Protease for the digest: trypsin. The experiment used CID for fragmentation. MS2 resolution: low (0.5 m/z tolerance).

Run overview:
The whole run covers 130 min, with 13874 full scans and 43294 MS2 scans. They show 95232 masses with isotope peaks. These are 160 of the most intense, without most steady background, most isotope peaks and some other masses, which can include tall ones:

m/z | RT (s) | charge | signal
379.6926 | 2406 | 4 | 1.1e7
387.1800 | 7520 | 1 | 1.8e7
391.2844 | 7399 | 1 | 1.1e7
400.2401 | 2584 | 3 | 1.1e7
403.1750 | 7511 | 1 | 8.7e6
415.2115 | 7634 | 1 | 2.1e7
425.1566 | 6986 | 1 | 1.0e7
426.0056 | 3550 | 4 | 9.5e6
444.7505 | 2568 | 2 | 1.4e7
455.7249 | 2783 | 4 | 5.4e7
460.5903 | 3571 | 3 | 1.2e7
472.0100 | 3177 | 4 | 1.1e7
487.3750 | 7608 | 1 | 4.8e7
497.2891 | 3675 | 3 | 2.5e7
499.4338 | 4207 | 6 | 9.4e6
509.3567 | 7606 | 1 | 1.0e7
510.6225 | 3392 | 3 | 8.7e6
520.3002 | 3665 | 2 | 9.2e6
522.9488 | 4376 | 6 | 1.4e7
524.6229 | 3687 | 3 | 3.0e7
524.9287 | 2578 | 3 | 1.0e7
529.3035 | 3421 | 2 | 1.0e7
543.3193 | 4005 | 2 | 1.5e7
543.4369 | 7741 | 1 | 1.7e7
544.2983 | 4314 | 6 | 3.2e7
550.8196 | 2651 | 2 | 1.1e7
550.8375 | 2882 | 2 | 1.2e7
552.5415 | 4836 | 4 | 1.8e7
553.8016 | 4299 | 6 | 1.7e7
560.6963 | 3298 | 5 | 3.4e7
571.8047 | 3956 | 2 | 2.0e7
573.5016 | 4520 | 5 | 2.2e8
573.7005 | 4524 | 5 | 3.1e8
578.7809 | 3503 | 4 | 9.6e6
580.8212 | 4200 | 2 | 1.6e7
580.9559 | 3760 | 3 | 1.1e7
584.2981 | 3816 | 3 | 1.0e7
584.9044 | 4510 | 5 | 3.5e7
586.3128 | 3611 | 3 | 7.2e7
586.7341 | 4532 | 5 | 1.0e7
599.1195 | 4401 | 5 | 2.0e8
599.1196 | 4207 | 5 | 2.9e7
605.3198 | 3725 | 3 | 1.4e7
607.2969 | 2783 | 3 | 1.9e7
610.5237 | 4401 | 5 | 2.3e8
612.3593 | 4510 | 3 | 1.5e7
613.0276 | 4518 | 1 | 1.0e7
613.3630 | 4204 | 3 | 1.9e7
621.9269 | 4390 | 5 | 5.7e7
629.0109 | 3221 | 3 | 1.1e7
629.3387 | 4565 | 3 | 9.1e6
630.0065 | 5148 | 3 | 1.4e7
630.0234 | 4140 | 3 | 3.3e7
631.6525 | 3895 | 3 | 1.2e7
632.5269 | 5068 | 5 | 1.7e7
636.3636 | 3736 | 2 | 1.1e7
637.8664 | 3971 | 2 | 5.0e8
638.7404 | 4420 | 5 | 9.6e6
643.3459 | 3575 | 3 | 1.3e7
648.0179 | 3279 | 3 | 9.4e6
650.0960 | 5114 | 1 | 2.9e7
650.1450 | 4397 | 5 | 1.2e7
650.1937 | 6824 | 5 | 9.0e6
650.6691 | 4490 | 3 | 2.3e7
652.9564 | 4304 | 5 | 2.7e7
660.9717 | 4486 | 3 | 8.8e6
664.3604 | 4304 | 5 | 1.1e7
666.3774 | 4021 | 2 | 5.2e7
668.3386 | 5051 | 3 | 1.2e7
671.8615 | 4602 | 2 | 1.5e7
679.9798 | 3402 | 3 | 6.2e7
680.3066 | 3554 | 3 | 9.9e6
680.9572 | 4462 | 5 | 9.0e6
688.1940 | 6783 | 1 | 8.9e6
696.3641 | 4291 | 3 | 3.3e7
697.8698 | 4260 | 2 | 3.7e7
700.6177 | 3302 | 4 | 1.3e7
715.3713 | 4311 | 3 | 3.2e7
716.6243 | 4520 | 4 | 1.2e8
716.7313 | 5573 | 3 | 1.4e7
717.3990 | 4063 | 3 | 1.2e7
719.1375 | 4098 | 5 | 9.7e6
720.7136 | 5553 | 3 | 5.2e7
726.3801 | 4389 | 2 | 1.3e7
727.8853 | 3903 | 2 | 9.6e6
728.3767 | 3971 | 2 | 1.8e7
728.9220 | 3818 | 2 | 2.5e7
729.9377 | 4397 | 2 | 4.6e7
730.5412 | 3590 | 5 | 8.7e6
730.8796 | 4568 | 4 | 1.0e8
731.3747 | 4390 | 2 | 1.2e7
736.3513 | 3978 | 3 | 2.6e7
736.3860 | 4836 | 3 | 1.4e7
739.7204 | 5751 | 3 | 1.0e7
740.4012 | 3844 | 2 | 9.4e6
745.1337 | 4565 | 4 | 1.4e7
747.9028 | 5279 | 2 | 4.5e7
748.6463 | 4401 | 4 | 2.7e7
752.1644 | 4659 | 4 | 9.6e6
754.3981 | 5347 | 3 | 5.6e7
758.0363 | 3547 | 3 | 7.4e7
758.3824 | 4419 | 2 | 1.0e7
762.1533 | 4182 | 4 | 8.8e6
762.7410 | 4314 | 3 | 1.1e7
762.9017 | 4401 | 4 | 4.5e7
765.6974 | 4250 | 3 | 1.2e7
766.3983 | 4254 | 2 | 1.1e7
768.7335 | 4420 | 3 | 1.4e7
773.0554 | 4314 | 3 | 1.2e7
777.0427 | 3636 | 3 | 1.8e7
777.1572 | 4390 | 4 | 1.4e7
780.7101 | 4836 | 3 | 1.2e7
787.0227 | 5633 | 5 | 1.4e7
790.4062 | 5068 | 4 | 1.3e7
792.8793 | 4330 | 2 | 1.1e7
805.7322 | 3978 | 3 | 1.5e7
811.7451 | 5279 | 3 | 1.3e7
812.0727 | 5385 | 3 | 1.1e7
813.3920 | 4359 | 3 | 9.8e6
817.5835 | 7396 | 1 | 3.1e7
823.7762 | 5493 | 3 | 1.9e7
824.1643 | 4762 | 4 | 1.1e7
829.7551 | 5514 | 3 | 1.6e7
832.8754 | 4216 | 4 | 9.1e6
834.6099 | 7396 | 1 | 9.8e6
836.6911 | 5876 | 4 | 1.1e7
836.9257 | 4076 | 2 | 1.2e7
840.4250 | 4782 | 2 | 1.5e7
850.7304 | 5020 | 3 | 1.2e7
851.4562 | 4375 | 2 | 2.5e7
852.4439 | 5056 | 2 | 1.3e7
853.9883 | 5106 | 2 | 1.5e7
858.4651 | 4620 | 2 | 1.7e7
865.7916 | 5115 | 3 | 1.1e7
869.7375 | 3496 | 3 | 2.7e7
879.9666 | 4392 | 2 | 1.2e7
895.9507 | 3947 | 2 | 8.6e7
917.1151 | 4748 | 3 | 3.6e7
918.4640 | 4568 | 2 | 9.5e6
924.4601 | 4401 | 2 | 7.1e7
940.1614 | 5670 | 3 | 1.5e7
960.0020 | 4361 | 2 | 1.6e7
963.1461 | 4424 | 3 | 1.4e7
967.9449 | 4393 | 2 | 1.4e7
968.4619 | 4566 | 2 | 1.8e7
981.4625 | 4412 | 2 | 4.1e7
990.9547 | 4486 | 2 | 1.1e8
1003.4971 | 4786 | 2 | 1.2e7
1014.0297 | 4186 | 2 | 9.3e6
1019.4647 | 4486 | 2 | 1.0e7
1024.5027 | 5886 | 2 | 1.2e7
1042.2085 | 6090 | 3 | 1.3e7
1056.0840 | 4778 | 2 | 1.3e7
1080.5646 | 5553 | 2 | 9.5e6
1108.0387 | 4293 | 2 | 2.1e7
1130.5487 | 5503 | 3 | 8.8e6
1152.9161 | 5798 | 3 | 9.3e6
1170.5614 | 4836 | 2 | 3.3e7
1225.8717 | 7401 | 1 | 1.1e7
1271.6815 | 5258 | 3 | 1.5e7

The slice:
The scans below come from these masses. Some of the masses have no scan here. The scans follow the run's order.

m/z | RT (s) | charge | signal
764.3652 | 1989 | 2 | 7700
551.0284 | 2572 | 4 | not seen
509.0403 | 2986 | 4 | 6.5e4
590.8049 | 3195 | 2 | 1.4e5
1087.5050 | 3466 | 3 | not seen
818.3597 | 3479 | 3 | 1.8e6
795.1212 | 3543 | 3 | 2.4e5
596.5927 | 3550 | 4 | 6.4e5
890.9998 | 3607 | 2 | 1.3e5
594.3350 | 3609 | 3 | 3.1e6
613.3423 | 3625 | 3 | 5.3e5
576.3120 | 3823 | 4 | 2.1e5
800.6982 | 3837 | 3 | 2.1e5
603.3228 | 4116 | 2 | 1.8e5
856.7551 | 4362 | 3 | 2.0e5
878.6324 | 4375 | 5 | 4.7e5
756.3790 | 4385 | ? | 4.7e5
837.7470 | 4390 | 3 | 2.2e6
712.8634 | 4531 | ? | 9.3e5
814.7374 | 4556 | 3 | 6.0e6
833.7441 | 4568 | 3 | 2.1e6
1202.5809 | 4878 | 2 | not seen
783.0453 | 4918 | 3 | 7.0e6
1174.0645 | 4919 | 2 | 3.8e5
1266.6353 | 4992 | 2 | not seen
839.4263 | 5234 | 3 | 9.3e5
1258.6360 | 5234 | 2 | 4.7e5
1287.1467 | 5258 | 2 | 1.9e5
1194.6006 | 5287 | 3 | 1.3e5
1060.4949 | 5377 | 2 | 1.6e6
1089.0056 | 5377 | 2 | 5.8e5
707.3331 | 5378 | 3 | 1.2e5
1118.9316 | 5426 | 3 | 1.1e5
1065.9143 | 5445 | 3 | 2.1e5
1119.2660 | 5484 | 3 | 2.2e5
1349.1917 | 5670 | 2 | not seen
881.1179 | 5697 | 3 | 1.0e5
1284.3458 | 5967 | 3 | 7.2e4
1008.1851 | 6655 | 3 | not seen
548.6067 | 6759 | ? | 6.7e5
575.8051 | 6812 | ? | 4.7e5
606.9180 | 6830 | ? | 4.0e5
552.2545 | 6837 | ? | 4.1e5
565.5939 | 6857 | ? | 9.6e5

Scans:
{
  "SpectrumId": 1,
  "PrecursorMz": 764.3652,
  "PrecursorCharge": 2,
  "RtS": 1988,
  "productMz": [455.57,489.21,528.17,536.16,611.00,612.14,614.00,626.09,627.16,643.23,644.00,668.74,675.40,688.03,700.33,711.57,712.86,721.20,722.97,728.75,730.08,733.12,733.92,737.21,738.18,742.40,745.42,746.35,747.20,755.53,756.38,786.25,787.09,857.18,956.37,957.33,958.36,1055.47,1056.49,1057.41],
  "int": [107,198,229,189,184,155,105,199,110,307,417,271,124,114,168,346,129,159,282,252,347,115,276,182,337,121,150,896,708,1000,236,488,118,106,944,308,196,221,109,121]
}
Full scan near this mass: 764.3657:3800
Putative IDs: {"EITEVGLC[Carbamidomethyl]HAQDR": "high"}
Peak labels: 489.21 [y4]; 786.25 [y6]; 956.37 [y8]; 1055.47 [y9]; 528.17 [y9^2]; 643.23 [y11^2]; 742.40 [b7]; 755.53 [p-18^2]; 787.09 [y6 isotope]; 957.33 [y8 isotope]; 1056.49 [y9 isotope]

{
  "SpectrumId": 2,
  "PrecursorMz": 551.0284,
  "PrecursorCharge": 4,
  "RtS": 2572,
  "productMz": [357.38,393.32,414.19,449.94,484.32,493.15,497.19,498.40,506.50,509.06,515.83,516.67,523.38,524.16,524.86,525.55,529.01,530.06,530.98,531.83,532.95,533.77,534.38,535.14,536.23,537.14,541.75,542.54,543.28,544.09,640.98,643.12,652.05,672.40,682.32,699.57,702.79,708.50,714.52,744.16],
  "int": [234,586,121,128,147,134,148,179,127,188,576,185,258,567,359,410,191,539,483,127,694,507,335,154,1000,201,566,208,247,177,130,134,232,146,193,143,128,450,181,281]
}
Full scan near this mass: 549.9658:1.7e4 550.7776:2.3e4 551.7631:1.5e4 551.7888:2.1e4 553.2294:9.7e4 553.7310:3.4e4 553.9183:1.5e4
Putative IDs: unknown

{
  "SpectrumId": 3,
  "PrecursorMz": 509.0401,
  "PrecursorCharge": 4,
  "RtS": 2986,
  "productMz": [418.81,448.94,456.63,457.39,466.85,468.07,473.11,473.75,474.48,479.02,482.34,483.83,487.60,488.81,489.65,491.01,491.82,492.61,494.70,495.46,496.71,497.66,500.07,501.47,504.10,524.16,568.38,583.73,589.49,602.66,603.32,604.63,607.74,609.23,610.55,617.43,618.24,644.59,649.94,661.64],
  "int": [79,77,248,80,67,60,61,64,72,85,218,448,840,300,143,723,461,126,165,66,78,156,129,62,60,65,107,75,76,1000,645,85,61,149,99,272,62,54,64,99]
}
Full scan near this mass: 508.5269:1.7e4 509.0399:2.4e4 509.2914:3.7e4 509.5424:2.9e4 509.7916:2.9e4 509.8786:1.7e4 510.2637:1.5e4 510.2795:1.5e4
Putative IDs: {"AVNLGLNHLDSVPTTLGALK": "fairly high"}
Peak labels: 501.47 [y5]; 602.66 [y6]; 568.38 [b6]; 617.43 [b12^2]

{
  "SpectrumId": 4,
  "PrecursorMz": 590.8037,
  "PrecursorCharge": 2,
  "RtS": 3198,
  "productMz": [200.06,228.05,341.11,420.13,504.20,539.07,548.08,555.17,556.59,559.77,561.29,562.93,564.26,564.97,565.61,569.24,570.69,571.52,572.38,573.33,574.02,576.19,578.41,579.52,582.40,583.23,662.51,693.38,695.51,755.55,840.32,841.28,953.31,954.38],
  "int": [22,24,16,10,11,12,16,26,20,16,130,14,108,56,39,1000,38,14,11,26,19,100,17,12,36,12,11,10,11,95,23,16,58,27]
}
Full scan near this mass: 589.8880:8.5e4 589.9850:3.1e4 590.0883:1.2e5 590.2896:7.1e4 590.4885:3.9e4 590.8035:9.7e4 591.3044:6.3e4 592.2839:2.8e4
Putative IDs: {"[Carbamidomethyl]-AVIFC[Carbamidomethyl]LSADK": "very low"}
Peak labels: 840.32 [y7]; 953.31 [y8]; 228.05 [b2]; 200.06 [a2]; 841.28 [y7 isotope]; 954.38 [y8 isotope]

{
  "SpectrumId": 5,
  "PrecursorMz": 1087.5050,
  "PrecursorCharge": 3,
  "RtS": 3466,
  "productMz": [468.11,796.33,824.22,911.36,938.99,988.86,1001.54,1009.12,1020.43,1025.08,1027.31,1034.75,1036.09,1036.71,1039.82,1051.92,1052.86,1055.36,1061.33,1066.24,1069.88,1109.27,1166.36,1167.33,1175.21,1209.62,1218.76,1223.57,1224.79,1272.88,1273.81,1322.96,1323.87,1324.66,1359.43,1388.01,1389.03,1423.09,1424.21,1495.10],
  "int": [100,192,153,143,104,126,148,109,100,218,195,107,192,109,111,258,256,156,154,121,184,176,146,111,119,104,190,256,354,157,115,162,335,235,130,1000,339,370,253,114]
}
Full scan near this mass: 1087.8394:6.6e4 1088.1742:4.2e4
Putative IDs: {"AETLAGATVDDTDGSSGTRELWDSPEPASAPR isolated at M+1": "low"}
Peak labels: 824.22 [y8]; 1223.57 [y23^2]; 1272.88 [y24^2]; 1323.87 [y25^2]; 1359.43 [y26^2]; 1388.01 [y27^2]; 1423.09 [y28^2]; 1175.21 [b23^2]; 1218.76 [b24^2]; 1495.10 [b30^2]; 468.11 [b5-18]; 796.33 [b9-18]; 1209.62 [b24-18^2]; 911.36 [y9 or b10-18]; 1166.36 [y22^2 or b23-18^2]

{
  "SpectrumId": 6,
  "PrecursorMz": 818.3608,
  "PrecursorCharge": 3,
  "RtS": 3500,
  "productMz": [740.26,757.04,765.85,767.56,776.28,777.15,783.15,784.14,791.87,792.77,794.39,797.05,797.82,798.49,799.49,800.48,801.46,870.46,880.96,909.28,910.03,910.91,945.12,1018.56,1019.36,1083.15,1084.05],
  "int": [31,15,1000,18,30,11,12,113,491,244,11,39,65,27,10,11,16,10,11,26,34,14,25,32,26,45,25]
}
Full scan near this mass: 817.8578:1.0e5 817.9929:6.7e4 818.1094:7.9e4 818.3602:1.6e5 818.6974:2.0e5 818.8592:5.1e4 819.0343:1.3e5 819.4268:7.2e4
Putative IDs: {"[Carbamidomethyl]-AC[Carbamidomethyl]EFAGFQC[Carbamidomethyl]QIQFGPHNEQK": "very low"}
Peak labels: 945.12 [y16^2]; 1018.56 [y17^2]; 1083.15 [y18^2]; 740.26 [b12-18^2]

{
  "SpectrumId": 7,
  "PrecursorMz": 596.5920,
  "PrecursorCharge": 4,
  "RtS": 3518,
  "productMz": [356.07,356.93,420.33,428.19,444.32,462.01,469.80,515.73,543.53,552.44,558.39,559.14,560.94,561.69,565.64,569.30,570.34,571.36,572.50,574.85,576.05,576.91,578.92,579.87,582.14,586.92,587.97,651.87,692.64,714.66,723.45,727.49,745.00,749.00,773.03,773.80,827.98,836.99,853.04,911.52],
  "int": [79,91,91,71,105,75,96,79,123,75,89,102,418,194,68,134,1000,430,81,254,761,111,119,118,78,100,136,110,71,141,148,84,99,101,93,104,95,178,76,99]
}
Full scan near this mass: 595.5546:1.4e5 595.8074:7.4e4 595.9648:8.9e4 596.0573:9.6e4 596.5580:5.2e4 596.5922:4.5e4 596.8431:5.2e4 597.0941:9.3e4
Putative IDs: {"IRTNLLQVC[Carbamidomethyl]ERIPTISTQLK": "fairly high"}
Peak labels: 576.05 [y5]; 444.32 [y8^2]; 578.92 [y10^2]; 723.45 [y12^2]; 773.03 [y13^2]; 515.73 [y13^3]; 836.99 [y14^2]; 420.33 [b7^2]; 469.80 [b8^2]; 692.64 [b11^2]; 462.01 [b11^3]; 749.00 [b12^2]; 558.39 [y5-18 or y14^3]; 576.91 [y5 isotope]

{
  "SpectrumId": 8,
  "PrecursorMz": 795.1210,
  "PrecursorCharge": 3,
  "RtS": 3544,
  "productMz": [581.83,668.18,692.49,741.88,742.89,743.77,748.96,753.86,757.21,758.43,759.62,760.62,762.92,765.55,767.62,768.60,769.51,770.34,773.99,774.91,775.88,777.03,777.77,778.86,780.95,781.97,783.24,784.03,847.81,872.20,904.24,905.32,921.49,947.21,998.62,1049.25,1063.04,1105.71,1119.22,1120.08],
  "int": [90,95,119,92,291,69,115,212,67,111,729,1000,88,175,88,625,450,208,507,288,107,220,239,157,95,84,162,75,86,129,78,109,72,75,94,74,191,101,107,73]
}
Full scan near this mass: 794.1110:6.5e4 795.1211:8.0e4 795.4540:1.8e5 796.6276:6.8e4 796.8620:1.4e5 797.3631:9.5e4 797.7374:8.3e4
Putative IDs: {"IRTNLLQVC[Carbamidomethyl]ERIPTISTQLK": "fairly high"}
Peak labels: 692.49 [b11^2]; 748.96 [b12^2]; 1063.04 [b18^2]; 1119.22 [b19^2]; 921.49 [b8-17]

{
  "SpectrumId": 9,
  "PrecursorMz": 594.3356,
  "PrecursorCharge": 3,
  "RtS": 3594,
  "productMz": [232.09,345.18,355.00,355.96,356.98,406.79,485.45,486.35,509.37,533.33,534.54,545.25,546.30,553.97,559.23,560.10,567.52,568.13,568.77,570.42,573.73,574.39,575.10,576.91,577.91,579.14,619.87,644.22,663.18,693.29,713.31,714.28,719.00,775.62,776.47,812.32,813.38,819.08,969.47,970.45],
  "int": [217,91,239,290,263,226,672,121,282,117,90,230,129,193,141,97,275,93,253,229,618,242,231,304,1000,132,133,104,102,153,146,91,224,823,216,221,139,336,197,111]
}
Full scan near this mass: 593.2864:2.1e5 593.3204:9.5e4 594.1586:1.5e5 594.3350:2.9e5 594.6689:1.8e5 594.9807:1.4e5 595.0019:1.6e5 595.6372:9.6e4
Putative IDs: {"RTGAIVDVPVGEELLGR": "fairly high"}
Peak labels: 232.09 [y2]; 345.18 [y3]; 969.47 [y9]; 485.45 [y9^2]; 713.31 [b7]; 812.32 [b8]; 406.79 [b8^2]; 533.33 [b11^2]; 719.00 [b14^2]; 775.62 [b15^2]; 813.38 [b8 isotope]; 970.45 [y9 isotope]

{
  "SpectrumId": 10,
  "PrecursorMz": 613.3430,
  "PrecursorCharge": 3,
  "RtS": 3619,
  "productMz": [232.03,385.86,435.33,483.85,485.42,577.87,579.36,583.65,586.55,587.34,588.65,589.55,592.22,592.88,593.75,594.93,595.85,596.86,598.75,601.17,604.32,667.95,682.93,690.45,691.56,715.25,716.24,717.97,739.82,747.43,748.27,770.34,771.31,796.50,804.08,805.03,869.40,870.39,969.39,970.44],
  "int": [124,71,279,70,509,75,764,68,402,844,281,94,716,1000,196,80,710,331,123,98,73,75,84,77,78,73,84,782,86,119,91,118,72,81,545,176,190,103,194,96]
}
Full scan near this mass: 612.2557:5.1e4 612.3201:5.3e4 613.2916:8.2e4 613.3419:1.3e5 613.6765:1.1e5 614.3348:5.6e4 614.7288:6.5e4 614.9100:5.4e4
Against scan 9, the neutral mass is about 57.02 Da heavier. The peaks in common include that scan's y2, y9 and y9^2. Shifted by that mass, divided by the ion's charge: that scan's b7 to 770.34, b8 to 869.40, b8^2 to 435.33, b14^2 to 747.43, b15^2 to 804.08.
Putative IDs: {"[Carbamidomethyl]-RTGAIVDVPVGEELLGR": "medium"}
Peak labels: 232.03 [y2]; 587.34 [y5]; 716.24 [y6]; 969.39 [y9]; 485.42 [y9^2]; 592.22 [y11^2]; 770.34 [b7]; 385.86 [b7^2]; 869.40 [b8]; 435.33 [b8^2]; 483.85 [b9^2]; 747.43 [b14^2]; 804.08 [b15^2]; 771.31 [b7 isotope]; 870.39 [b8 isotope]; 970.44 [y9 isotope]

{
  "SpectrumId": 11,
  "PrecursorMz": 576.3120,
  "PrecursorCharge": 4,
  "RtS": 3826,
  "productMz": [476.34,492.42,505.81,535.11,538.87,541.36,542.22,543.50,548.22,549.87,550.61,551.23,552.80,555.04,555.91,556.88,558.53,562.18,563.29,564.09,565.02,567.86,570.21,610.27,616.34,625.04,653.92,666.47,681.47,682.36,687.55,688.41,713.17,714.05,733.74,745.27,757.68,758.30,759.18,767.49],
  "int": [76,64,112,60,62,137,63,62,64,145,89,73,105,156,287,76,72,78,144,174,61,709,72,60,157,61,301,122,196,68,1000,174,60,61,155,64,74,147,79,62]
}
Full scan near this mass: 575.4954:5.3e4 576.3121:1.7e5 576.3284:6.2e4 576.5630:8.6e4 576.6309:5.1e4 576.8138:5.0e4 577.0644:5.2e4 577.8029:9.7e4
Putative IDs: {"NQTLQNEILGHAPRVEDVLR": "fairly high"}
Peak labels: 653.92 [y17^3]; 687.55 [y18^3]; 681.47 [y12^2 or b6-18]

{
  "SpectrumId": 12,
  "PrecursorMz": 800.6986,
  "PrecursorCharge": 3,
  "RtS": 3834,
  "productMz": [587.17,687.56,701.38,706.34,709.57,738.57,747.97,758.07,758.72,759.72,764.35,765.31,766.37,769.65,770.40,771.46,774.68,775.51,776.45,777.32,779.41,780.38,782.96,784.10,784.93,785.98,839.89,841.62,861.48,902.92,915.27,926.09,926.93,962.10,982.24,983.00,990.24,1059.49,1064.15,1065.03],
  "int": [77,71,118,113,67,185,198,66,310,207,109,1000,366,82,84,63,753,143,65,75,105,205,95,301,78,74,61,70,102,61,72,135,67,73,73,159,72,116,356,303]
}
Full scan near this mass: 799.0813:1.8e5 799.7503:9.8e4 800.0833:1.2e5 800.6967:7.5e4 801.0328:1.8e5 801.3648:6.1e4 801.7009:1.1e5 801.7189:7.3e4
Putative IDs: {"SWYIEDNINKFC[Carbamidomethyl]ENPDEVK": "medium", "SWYLEDNINKFC[Carbamidomethyl]ENPDEVK": "very low"}
Peak labels, assuming the first: 587.17 [y5]; 701.38 [y6]; 990.24 [y8]; 861.48 [y14^2]; 926.09 [y15^2]; 1064.15 [y17^2]

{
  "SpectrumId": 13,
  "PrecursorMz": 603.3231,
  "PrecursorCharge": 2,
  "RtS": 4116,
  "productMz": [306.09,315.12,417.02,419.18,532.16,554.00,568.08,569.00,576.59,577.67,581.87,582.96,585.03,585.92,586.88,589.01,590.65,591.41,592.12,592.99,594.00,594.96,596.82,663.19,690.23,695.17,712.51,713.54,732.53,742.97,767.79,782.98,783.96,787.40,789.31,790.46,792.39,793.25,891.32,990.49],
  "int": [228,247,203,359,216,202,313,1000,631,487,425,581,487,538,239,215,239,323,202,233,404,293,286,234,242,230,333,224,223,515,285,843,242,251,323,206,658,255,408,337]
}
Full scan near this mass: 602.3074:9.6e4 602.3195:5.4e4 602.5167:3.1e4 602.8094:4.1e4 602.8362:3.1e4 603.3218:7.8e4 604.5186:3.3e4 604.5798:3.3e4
Putative IDs: {"[Carbamidomethyl]-SAVVEMLIMR": "low"}
Peak labels: 306.09 [y2]; 419.18 [y3]; 532.16 [y4]; 663.19 [y5]; 792.39 [y6]; 891.32 [y7]; 990.49 [y8]; 315.12 [b3]; 787.40 [b7]; 594.00 [p-18^2]; 793.25 [y6 isotope]

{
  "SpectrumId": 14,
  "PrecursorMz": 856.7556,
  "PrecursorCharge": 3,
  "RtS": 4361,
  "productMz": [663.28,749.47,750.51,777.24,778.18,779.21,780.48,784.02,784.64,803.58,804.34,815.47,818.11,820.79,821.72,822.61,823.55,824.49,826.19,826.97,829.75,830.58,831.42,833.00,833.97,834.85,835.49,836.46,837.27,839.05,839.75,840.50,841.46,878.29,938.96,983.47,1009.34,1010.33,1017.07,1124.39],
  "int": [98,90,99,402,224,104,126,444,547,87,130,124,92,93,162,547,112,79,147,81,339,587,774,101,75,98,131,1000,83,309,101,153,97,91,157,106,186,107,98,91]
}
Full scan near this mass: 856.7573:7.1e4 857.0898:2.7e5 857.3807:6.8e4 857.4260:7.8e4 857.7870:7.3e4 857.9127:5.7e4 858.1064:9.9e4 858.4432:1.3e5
Putative IDs: {"[Carbamidomethyl]-LLEDRVAEFTTNLMEEEEKSK": "very low"}
Peak labels: 749.47 [y6]; 878.29 [y7]; 1009.34 [y8]; 983.47 [b8]; 780.48 [b13^2]; 836.46 [b7-18]; 837.27 [b7-18 isotope]; 1010.33 [y8 isotope]

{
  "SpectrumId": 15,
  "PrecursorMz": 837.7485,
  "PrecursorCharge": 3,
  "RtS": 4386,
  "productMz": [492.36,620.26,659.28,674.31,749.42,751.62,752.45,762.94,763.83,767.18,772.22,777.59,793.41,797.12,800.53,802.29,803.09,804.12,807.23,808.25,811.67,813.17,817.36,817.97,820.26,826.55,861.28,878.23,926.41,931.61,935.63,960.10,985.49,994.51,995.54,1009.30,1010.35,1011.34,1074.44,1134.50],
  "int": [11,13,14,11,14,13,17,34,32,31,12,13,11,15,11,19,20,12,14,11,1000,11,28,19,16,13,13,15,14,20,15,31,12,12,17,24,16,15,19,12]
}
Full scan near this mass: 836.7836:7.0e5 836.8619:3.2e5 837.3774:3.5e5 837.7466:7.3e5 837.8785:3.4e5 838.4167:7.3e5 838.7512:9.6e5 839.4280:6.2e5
Putative IDs: {"LLEDRVAEFTTNLMEEEEKSK": "fairly high"}
Peak labels: 1009.30 [y8]; 817.36 [b14^2]; 1010.35 [y8 isotope]

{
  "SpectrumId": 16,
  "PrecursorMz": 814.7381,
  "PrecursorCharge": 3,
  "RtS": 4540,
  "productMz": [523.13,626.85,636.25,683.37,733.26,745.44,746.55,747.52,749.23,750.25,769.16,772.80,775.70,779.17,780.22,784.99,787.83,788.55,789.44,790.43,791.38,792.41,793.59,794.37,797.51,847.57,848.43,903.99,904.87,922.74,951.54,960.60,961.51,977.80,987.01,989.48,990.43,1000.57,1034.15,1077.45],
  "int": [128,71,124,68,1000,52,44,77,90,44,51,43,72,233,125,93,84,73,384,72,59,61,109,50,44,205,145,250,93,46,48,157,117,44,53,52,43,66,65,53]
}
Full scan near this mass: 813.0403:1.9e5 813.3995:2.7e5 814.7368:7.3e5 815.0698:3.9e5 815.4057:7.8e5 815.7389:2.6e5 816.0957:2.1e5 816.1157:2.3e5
Putative IDs: {"IDQLEC[Carbamidomethyl]DHQLIQEALIFDNK": "high"}
Peak labels: 523.13 [y4]; 636.25 [y5]; 749.23 [y6]; 1077.45 [y9]; 784.99 [y13^2]; 987.01 [y16^2]; 626.85 [b10^2]; 683.37 [b11^2]; 747.52 [b12^2]; 847.57 [b14^2]; 903.99 [b15^2]; 960.60 [b16^2]; 1034.15 [b17^2]; 750.25 [y6 isotope]

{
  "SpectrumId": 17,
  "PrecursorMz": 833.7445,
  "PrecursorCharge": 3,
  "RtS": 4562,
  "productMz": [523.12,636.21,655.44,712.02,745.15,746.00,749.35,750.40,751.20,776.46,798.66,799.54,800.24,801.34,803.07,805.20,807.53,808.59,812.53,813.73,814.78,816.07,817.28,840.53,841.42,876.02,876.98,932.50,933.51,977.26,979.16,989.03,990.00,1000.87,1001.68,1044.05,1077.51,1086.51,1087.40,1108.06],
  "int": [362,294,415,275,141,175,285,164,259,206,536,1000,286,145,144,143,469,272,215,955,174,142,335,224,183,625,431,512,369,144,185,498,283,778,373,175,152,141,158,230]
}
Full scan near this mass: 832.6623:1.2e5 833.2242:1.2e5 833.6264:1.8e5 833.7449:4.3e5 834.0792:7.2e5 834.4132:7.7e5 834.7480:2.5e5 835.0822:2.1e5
Putative IDs: {"[Carbamidomethyl]-IDQLEC[Carbamidomethyl]DHQLIQEALIFDNK": "very low", "IDQLEC[Carbamidomethyl]DH[Carbamidomethyl]QLIQEALIFDNK": "very low"}
Peak labels, assuming the first: 523.12 [y4]; 636.21 [y5]; 749.35 [y6]; 1077.51 [y9]; 816.07 [b6]; 655.44 [b10^2]; 712.02 [b11^2]; 840.53 [b13^2]; 876.02 [b14^2]; 932.50 [b15^2]; 989.03 [b16^2]; 750.40 [y6 isotope]

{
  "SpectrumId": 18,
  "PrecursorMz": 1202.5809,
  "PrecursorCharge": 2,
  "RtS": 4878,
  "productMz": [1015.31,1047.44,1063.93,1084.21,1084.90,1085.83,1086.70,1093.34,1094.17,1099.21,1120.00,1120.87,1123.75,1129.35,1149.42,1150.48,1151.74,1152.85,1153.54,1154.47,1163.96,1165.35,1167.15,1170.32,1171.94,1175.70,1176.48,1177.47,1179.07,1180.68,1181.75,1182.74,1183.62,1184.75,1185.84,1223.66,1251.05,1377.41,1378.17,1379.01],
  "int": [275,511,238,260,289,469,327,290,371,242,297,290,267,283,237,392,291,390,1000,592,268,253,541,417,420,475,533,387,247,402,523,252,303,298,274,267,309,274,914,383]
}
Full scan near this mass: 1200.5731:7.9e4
Putative IDs: unknown

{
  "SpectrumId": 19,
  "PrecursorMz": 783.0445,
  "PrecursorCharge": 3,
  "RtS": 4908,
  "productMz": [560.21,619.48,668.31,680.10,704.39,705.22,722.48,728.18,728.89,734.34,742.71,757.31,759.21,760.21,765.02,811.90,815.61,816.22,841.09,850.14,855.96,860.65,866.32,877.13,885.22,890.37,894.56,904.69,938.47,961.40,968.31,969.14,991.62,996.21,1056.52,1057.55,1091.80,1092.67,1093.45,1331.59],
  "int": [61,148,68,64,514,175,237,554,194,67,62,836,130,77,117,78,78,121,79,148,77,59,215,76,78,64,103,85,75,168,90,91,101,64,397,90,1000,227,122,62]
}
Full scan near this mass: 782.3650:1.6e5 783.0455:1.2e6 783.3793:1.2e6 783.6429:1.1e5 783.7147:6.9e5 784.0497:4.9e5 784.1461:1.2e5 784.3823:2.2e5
Putative IDs: {"ARGEELDEDLFLQLTGGHEAF": "fairly high"}
Peak labels: 560.21 [y5]; 759.21 [b13^2]; 815.61 [b14^2]; 866.32 [b15^2]; 894.56 [b16^2]; 991.62 [b18^2]; 704.39 [b19^3]; 1091.80 [b20^2]; 728.18 [b20^3]

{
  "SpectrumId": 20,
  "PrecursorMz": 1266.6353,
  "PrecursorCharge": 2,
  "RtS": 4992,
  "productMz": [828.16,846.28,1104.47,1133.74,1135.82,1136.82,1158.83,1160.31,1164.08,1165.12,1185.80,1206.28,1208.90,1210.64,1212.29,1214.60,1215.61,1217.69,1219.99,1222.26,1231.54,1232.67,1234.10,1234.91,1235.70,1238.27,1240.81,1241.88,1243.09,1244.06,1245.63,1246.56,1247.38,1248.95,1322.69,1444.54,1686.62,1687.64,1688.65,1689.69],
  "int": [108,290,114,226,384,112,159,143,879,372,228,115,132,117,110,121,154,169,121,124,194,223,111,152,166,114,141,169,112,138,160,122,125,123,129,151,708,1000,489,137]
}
Putative IDs: {"LSLVC[Carbamidomethyl]DSAPGPITM[Oxidation]DLTGDLEALK": "low"}
Peak labels: 828.16 [b8-18]; 846.28 [b8 or y8]; 1686.62 [y16 or b16]

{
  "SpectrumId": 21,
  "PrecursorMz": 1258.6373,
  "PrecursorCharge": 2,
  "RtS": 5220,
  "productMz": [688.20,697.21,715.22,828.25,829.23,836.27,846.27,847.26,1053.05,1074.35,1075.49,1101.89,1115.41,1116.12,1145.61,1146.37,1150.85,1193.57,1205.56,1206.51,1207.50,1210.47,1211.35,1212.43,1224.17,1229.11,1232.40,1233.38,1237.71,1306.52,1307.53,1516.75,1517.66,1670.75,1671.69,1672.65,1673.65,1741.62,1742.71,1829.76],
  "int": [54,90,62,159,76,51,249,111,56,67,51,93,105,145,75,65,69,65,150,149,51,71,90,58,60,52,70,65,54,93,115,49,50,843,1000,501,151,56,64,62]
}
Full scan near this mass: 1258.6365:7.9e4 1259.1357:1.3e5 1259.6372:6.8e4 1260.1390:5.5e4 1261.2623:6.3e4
Putative IDs: {"LSLVC[Carbamidomethyl]DSAPGPITMDLTGDLEALK": "fairly high"}
Peak labels: 1074.35 [y10]; 1205.56 [y11]; 1306.52 [y12]; 1516.75 [y14]; 1670.75 [y16]; 1101.89 [y21^2]; 1210.47 [b12]; 828.25 [b8-18]; 846.27 [b8 or y8]; 1075.49 [y10 isotope]; 1517.66 [y14 isotope]; 1671.69 [y16 isotope]

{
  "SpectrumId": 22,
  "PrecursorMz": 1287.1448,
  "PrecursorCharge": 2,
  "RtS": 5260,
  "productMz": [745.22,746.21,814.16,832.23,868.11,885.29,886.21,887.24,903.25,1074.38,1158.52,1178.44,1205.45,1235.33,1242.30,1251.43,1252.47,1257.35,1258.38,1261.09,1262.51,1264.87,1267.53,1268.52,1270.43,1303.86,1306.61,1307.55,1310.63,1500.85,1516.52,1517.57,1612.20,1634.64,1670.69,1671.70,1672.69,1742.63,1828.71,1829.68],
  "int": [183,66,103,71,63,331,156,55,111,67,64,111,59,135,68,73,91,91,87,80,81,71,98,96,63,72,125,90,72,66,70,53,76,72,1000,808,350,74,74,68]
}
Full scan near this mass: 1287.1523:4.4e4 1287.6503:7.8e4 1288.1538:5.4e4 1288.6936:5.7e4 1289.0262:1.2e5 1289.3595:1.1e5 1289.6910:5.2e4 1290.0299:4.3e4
Putative IDs: {"[Carbamidomethyl]-LSLVC[Carbamidomethyl]DSAPGPITMDLTGDLEALK": "very low"}
Peak labels: 1074.38 [y10]; 1205.45 [y11]; 1306.61 [y12]; 1516.52 [y14]; 1670.69 [y16]; 1158.52 [y22^2]; 832.23 [b7]; 903.25 [b8]; 1267.53 [b12]; 814.16 [b7-18]; 885.29 [b8-18]; 745.22 [b6 or y7]; 886.21 [b8-18 isotope]; 1268.52 [b12 isotope]; 1307.55 [y12 isotope]; 1517.57 [y14 isotope]; 1671.70 [y16 isotope]

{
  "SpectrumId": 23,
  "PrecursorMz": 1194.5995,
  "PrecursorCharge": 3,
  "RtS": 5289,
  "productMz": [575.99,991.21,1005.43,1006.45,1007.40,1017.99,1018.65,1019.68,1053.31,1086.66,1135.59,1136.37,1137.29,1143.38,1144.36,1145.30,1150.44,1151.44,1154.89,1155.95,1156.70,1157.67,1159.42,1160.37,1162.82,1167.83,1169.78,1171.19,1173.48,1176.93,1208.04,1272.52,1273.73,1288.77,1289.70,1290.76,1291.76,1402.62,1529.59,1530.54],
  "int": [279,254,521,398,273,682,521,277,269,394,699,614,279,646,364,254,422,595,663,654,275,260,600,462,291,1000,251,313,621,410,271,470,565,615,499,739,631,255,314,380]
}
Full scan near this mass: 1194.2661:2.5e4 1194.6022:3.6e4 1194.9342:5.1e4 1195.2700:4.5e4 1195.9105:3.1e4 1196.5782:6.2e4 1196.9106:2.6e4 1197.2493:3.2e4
Putative IDs: {"DADEPQRLQFPLPSAQWSLEPGIPQWAN[Deamidated]YVK": "low", "DADEPQRLQFPLPSAQWSLEPGIPQWANYVK isolated at M+1": "very low", "DADEPQRLQFPLPSAQWSLEPGIPQ[Deamidated]WANYVK": "very low"}
Peak labels, assuming the first: 1176.93 [y10]; 1273.73 [y11]; 1402.62 [y12]; 1086.66 [y19^2]; 1143.38 [y20^2]; 1156.70 [y30^3]; 1053.31 [b9]; 1288.77 [b23^2]

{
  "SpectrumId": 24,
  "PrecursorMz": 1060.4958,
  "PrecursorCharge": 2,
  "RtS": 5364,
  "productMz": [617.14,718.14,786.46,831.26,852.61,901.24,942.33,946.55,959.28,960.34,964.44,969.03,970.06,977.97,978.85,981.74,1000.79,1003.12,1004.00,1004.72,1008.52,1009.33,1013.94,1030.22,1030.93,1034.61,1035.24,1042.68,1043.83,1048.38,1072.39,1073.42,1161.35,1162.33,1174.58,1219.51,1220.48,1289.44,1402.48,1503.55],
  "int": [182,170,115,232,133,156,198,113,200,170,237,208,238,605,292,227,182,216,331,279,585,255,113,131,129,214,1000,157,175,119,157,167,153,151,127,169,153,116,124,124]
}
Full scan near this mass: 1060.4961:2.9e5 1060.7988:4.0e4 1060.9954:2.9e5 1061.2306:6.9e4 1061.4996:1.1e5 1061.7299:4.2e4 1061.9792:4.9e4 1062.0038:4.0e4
Putative IDs: {"GEELDEDLFLQLTGGHEAF": "fairly high"}
Peak labels: 617.14 [y6]; 718.14 [y7]; 831.26 [y8]; 959.28 [y9]; 1072.39 [y10]; 1219.51 [y11]; 901.24 [b8]; 1048.38 [b9]; 1161.35 [b10]; 1289.44 [b11]; 1402.48 [b12]; 1503.55 [b13]; 977.97 [b18^2]; 1030.22 [b9-18]; 942.33 [y9-17 or b17^2]; 1220.48 [y11 isotope]

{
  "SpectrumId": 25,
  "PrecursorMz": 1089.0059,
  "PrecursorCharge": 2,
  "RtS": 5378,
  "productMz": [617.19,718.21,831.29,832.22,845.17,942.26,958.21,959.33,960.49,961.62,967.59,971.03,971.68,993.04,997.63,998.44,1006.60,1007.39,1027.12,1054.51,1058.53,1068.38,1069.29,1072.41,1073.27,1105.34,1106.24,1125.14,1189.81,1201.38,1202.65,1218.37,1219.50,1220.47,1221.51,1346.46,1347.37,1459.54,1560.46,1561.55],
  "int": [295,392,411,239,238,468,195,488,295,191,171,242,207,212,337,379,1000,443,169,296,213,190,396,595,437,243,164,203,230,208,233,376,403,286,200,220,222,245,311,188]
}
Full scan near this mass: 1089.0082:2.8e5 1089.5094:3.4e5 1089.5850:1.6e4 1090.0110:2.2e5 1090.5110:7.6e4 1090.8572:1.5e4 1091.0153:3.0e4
Compared with scan 24, the neutral mass is about 57.02 Da heavier. Recurring here: scan 24's y6, y7, y8, y9, y10 and y11. Moved by the same mass: that scan's b8 to 958.21, b9 to 1105.34, b10 to 1218.37, b11 to 1346.46, b12 to 1459.54.
Putative IDs: {"[Carbamidomethyl]-GEELDEDLFLQLTGGHEAF": "low", "GE[Carbamidomethyl]ELDEDLFLQLTGGHEAF": "very low"}
Peak labels, assuming the first: 617.19 [y6]; 718.21 [y7]; 831.29 [y8]; 959.33 [y9]; 1072.41 [y10]; 1219.50 [y11]; 967.59 [y17^2]; 845.17 [b7]; 958.21 [b8]; 1105.34 [b9]; 1218.37 [b10]; 1346.46 [b11]; 1459.54 [b12]; 971.03 [b17^2]; 1006.60 [b18^2]; 1054.51 [y10-18]; 1201.38 [y11-18 or b10-17]; 832.22 [y8 isotope]; 960.49 [y9 isotope]; 1073.27 [y10 isotope]; 1106.24 [b9 isotope]; 1220.47 [y11 isotope]; 1347.37 [b11 isotope]

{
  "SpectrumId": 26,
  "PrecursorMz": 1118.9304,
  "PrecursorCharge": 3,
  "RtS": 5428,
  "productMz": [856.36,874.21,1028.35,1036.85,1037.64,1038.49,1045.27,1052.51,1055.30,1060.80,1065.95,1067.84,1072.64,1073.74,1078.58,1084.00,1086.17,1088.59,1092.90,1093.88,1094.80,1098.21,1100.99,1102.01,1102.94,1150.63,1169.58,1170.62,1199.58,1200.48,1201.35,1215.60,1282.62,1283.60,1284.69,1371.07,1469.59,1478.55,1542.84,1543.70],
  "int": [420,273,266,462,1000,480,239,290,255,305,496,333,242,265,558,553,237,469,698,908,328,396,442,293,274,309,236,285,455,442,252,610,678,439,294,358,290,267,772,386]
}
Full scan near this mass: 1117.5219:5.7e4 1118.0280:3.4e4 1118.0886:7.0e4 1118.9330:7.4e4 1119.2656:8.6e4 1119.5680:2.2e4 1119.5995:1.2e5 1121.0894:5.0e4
Putative IDs: {"LRVELLSASSLLPLDSN[Deamidated]GSSDPFVQLTLEPR": "medium"}
Peak labels: 856.36 [y7]; 1199.58 [y10]; 874.21 [y16^2]; 1036.85 [y19^2]; 1093.88 [y20^2]; 1169.58 [b11]; 1282.62 [b12]; 1078.58 [b21^2]; 1371.07 [b26^2]; 1283.60 [b12 isotope]

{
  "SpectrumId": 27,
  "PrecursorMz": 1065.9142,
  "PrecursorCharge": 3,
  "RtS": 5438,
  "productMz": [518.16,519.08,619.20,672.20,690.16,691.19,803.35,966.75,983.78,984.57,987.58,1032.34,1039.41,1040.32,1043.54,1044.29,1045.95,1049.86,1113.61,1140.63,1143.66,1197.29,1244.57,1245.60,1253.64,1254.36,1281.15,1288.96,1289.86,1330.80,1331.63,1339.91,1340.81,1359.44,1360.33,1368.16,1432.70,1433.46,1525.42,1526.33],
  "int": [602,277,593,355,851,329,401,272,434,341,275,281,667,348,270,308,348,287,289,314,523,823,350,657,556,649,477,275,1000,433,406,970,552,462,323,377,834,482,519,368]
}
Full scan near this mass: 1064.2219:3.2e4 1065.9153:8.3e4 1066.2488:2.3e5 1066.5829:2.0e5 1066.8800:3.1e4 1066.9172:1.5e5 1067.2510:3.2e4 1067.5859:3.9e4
Putative IDs: not identified

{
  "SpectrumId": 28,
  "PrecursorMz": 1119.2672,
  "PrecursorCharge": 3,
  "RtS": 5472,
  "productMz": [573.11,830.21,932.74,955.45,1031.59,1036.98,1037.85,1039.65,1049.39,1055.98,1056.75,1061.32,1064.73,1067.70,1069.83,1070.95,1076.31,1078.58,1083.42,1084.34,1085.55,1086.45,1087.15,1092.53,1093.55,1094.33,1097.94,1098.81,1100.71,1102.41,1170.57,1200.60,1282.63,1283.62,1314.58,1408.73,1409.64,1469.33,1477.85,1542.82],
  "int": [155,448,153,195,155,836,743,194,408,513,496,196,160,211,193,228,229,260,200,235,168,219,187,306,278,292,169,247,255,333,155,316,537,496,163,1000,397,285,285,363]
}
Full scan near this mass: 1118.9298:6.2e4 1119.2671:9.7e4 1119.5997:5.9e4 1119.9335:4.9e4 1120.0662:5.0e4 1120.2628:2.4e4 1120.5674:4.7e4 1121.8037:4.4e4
Putative IDs: {"LRVELLSASSLLPLDSN[Deamidated]GSSDPFVQLTLEPR isolated at M+1": "low"}
Peak labels: 955.45 [y8]; 1102.41 [y9]; 1314.58 [y11]; 1036.98 [y19^2]; 1282.63 [b12]; 1078.58 [b21^2]; 1200.60 [b23^2]; 1477.85 [b28^2]; 1283.62 [b12 isotope]

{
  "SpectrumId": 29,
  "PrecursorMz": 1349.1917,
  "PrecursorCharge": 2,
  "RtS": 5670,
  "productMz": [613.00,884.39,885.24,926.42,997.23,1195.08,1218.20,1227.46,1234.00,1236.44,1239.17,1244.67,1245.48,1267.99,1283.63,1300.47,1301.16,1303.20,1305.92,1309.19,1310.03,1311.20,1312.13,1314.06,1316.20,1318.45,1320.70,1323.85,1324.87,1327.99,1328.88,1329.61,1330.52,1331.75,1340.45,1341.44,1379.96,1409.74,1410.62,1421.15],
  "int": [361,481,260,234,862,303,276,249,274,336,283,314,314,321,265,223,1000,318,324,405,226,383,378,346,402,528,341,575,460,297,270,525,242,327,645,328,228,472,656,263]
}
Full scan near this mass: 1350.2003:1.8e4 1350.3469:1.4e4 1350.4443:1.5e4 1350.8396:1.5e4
Putative IDs: {"[Carbamidomethyl]-QFLLAAEAIDDIPFGITSNSGVFSK": "very low"}
Peak labels: 926.42 [y9]; 1244.67 [b11]; 884.39 [b8-17]; 1227.46 [b11-17]; 1340.45 [p-18^2]; 885.24 [b8-17 isotope]

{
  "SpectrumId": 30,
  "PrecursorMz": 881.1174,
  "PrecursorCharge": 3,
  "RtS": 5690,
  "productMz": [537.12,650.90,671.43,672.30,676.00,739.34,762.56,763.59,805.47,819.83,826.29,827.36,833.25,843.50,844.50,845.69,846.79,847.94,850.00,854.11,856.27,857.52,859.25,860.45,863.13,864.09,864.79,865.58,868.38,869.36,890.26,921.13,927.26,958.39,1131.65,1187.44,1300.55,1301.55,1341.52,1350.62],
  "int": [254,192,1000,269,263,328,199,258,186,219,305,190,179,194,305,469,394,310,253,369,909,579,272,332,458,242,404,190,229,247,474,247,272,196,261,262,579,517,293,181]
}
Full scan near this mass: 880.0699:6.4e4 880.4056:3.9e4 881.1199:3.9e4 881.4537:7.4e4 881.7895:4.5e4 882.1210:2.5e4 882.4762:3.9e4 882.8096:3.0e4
Putative IDs: {"QFLLAAEAIDDIPFGITSN[Deamidated]SGVFSK": "fairly high"}
Peak labels: 537.12 [y5]; 739.34 [y7]; 826.29 [y8]; 927.26 [y9]; 1341.52 [y13]; 671.43 [y13^2]; 1187.44 [b11]; 1300.55 [b12]; 650.90 [b12^2]; 827.36 [y8 isotope]; 1301.55 [b12 isotope]

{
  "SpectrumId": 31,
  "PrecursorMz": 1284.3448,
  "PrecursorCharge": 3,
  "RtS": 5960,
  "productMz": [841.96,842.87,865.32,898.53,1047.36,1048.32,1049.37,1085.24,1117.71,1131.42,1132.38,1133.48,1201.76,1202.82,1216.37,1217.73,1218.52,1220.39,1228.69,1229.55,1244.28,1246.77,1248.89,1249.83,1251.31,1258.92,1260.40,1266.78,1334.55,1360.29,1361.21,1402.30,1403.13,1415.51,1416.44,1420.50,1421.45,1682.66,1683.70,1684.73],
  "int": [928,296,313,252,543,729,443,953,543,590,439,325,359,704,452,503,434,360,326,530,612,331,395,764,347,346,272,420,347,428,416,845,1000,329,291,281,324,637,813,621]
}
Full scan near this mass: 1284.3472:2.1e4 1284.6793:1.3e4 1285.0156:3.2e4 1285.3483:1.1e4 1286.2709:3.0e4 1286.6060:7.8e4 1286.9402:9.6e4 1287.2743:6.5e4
Putative IDs: {"FGIRDDMVLPFEPVPVLEIPGIGNLPAVTVC[Carbamidomethyl]DELK isolated at M+1": "fairly high"}
Peak labels: 1131.42 [y10]; 1244.28 [y11]; 1415.51 [y13]; 1682.66 [y16]; 841.96 [y16^2]; 898.53 [y17^2]; 1117.71 [y21^2]; 1402.30 [y26^2]; 1047.36 [b9]; 1420.50 [b12]; 1246.77 [b23^2]; 1360.29 [b25^2]; 1132.38 [y10 isotope]; 1416.44 [y13 isotope]; 1683.70 [y16 isotope]

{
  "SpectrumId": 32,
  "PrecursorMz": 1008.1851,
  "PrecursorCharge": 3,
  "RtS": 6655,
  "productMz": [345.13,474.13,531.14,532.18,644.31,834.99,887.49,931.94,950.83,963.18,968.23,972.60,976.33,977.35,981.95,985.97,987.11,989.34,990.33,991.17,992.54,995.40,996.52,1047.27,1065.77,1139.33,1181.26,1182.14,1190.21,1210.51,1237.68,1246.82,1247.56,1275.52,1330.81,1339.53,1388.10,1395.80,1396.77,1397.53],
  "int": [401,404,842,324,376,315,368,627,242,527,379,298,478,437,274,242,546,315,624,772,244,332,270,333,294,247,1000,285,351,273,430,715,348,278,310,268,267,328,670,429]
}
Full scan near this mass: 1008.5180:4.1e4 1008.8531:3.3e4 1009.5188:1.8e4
Putative IDs: {"SATETIGSFLDSTSPLLAIAAC[Carbamidomethyl]TALGEIGR": "fairly high"}
Peak labels: 345.13 [y3]; 474.13 [y4]; 531.14 [y5]; 644.31 [y6]; 976.33 [y9]; 1047.27 [y10]; 950.83 [y19^2]; 1210.51 [y24^2]; 1190.21 [b24^2]; 1246.82 [b25^2]; 1275.52 [b26^2]; 1339.53 [b27^2]; 989.34 [b10-18]; 887.49 [b18-18^2]; 1237.68 [b25-18^2]; 532.18 [y5 isotope]

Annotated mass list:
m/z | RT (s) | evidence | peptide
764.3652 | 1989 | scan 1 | EITEVGLC[Carbamidomethyl]HAQDR
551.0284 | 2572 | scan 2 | no label
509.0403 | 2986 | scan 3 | AVNLGLNHLDSVPTTLGALK
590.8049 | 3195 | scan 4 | [Carbamidomethyl]-AVIFC[Carbamidomethyl]LSADK (only a guess)
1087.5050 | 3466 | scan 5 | AETLAGATVDDTDGSSGTRELWDSPEPASAPR isolated at M+1 (only a guess)
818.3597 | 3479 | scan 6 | [Carbamidomethyl]-AC[Carbamidomethyl]EFAGFQC[Carbamidomethyl]QIQFGPHNEQK (only a guess)
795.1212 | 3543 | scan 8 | IRTNLLQVC[Carbamidomethyl]ERIPTISTQLK
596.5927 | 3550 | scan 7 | IRTNLLQVC[Carbamidomethyl]ERIPTISTQLK
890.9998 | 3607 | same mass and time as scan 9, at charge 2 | RTGAIVDVPVGEELLGR
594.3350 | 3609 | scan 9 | RTGAIVDVPVGEELLGR
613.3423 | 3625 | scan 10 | [Carbamidomethyl]-RTGAIVDVPVGEELLGR (uncertain)
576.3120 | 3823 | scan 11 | NQTLQNEILGHAPRVEDVLR
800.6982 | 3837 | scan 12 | SWYIEDNINKFC[Carbamidomethyl]ENPDEVK (I or L uncertain)
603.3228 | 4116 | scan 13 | [Carbamidomethyl]-SAVVEMLIMR (only a guess)
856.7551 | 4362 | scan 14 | [Carbamidomethyl]-LLEDRVAEFTTNLMEEEEKSK (only a guess)
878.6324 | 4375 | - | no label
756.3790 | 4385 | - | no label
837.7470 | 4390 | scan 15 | LLEDRVAEFTTNLMEEEEKSK
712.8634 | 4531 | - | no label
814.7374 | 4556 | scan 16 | IDQLEC[Carbamidomethyl]DHQLIQEALIFDNK
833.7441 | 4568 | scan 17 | [Carbamidomethyl]-IDQLEC[Carbamidomethyl]DHQLIQEALIFDNK (only a guess)
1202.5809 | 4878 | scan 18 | no label
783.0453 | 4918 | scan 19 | ARGEELDEDLFLQLTGGHEAF
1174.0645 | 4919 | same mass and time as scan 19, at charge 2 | ARGEELDEDLFLQLTGGHEAF
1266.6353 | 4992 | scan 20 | LSLVC[Carbamidomethyl]DSAPGPITM[Oxidation]DLTGDLEALK (uncertain)
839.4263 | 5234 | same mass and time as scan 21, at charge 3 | LSLVC[Carbamidomethyl]DSAPGPITMDLTGDLEALK
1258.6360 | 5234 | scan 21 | LSLVC[Carbamidomethyl]DSAPGPITMDLTGDLEALK
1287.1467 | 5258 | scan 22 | [Carbamidomethyl]-LSLVC[Carbamidomethyl]DSAPGPITMDLTGDLEALK (only a guess)
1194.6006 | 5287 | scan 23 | DADEPQRLQFPLPSAQWSLEPGIPQWAN[Deamidated]YVK (modification uncertain)
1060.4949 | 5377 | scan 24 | GEELDEDLFLQLTGGHEAF
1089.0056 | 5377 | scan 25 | [Carbamidomethyl]-GEELDEDLFLQLTGGHEAF (uncertain)
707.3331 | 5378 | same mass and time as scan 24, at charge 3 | GEELDEDLFLQLTGGHEAF
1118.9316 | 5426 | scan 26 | LRVELLSASSLLPLDSN[Deamidated]GSSDPFVQLTLEPR (uncertain)
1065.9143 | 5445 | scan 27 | no label
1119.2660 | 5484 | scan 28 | LRVELLSASSLLPLDSN[Deamidated]GSSDPFVQLTLEPR isolated at M+1 (only a guess)
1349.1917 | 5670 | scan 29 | [Carbamidomethyl]-QFLLAAEAIDDIPFGITSNSGVFSK (only a guess)
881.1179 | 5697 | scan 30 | QFLLAAEAIDDIPFGITSN[Deamidated]SGVFSK
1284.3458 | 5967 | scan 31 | FGIRDDMVLPFEPVPVLEIPGIGNLPAVTVC[Carbamidomethyl]DELK isolated at M+1
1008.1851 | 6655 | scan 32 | SATETIGSFLDSTSPLLAIAAC[Carbamidomethyl]TALGEIGR
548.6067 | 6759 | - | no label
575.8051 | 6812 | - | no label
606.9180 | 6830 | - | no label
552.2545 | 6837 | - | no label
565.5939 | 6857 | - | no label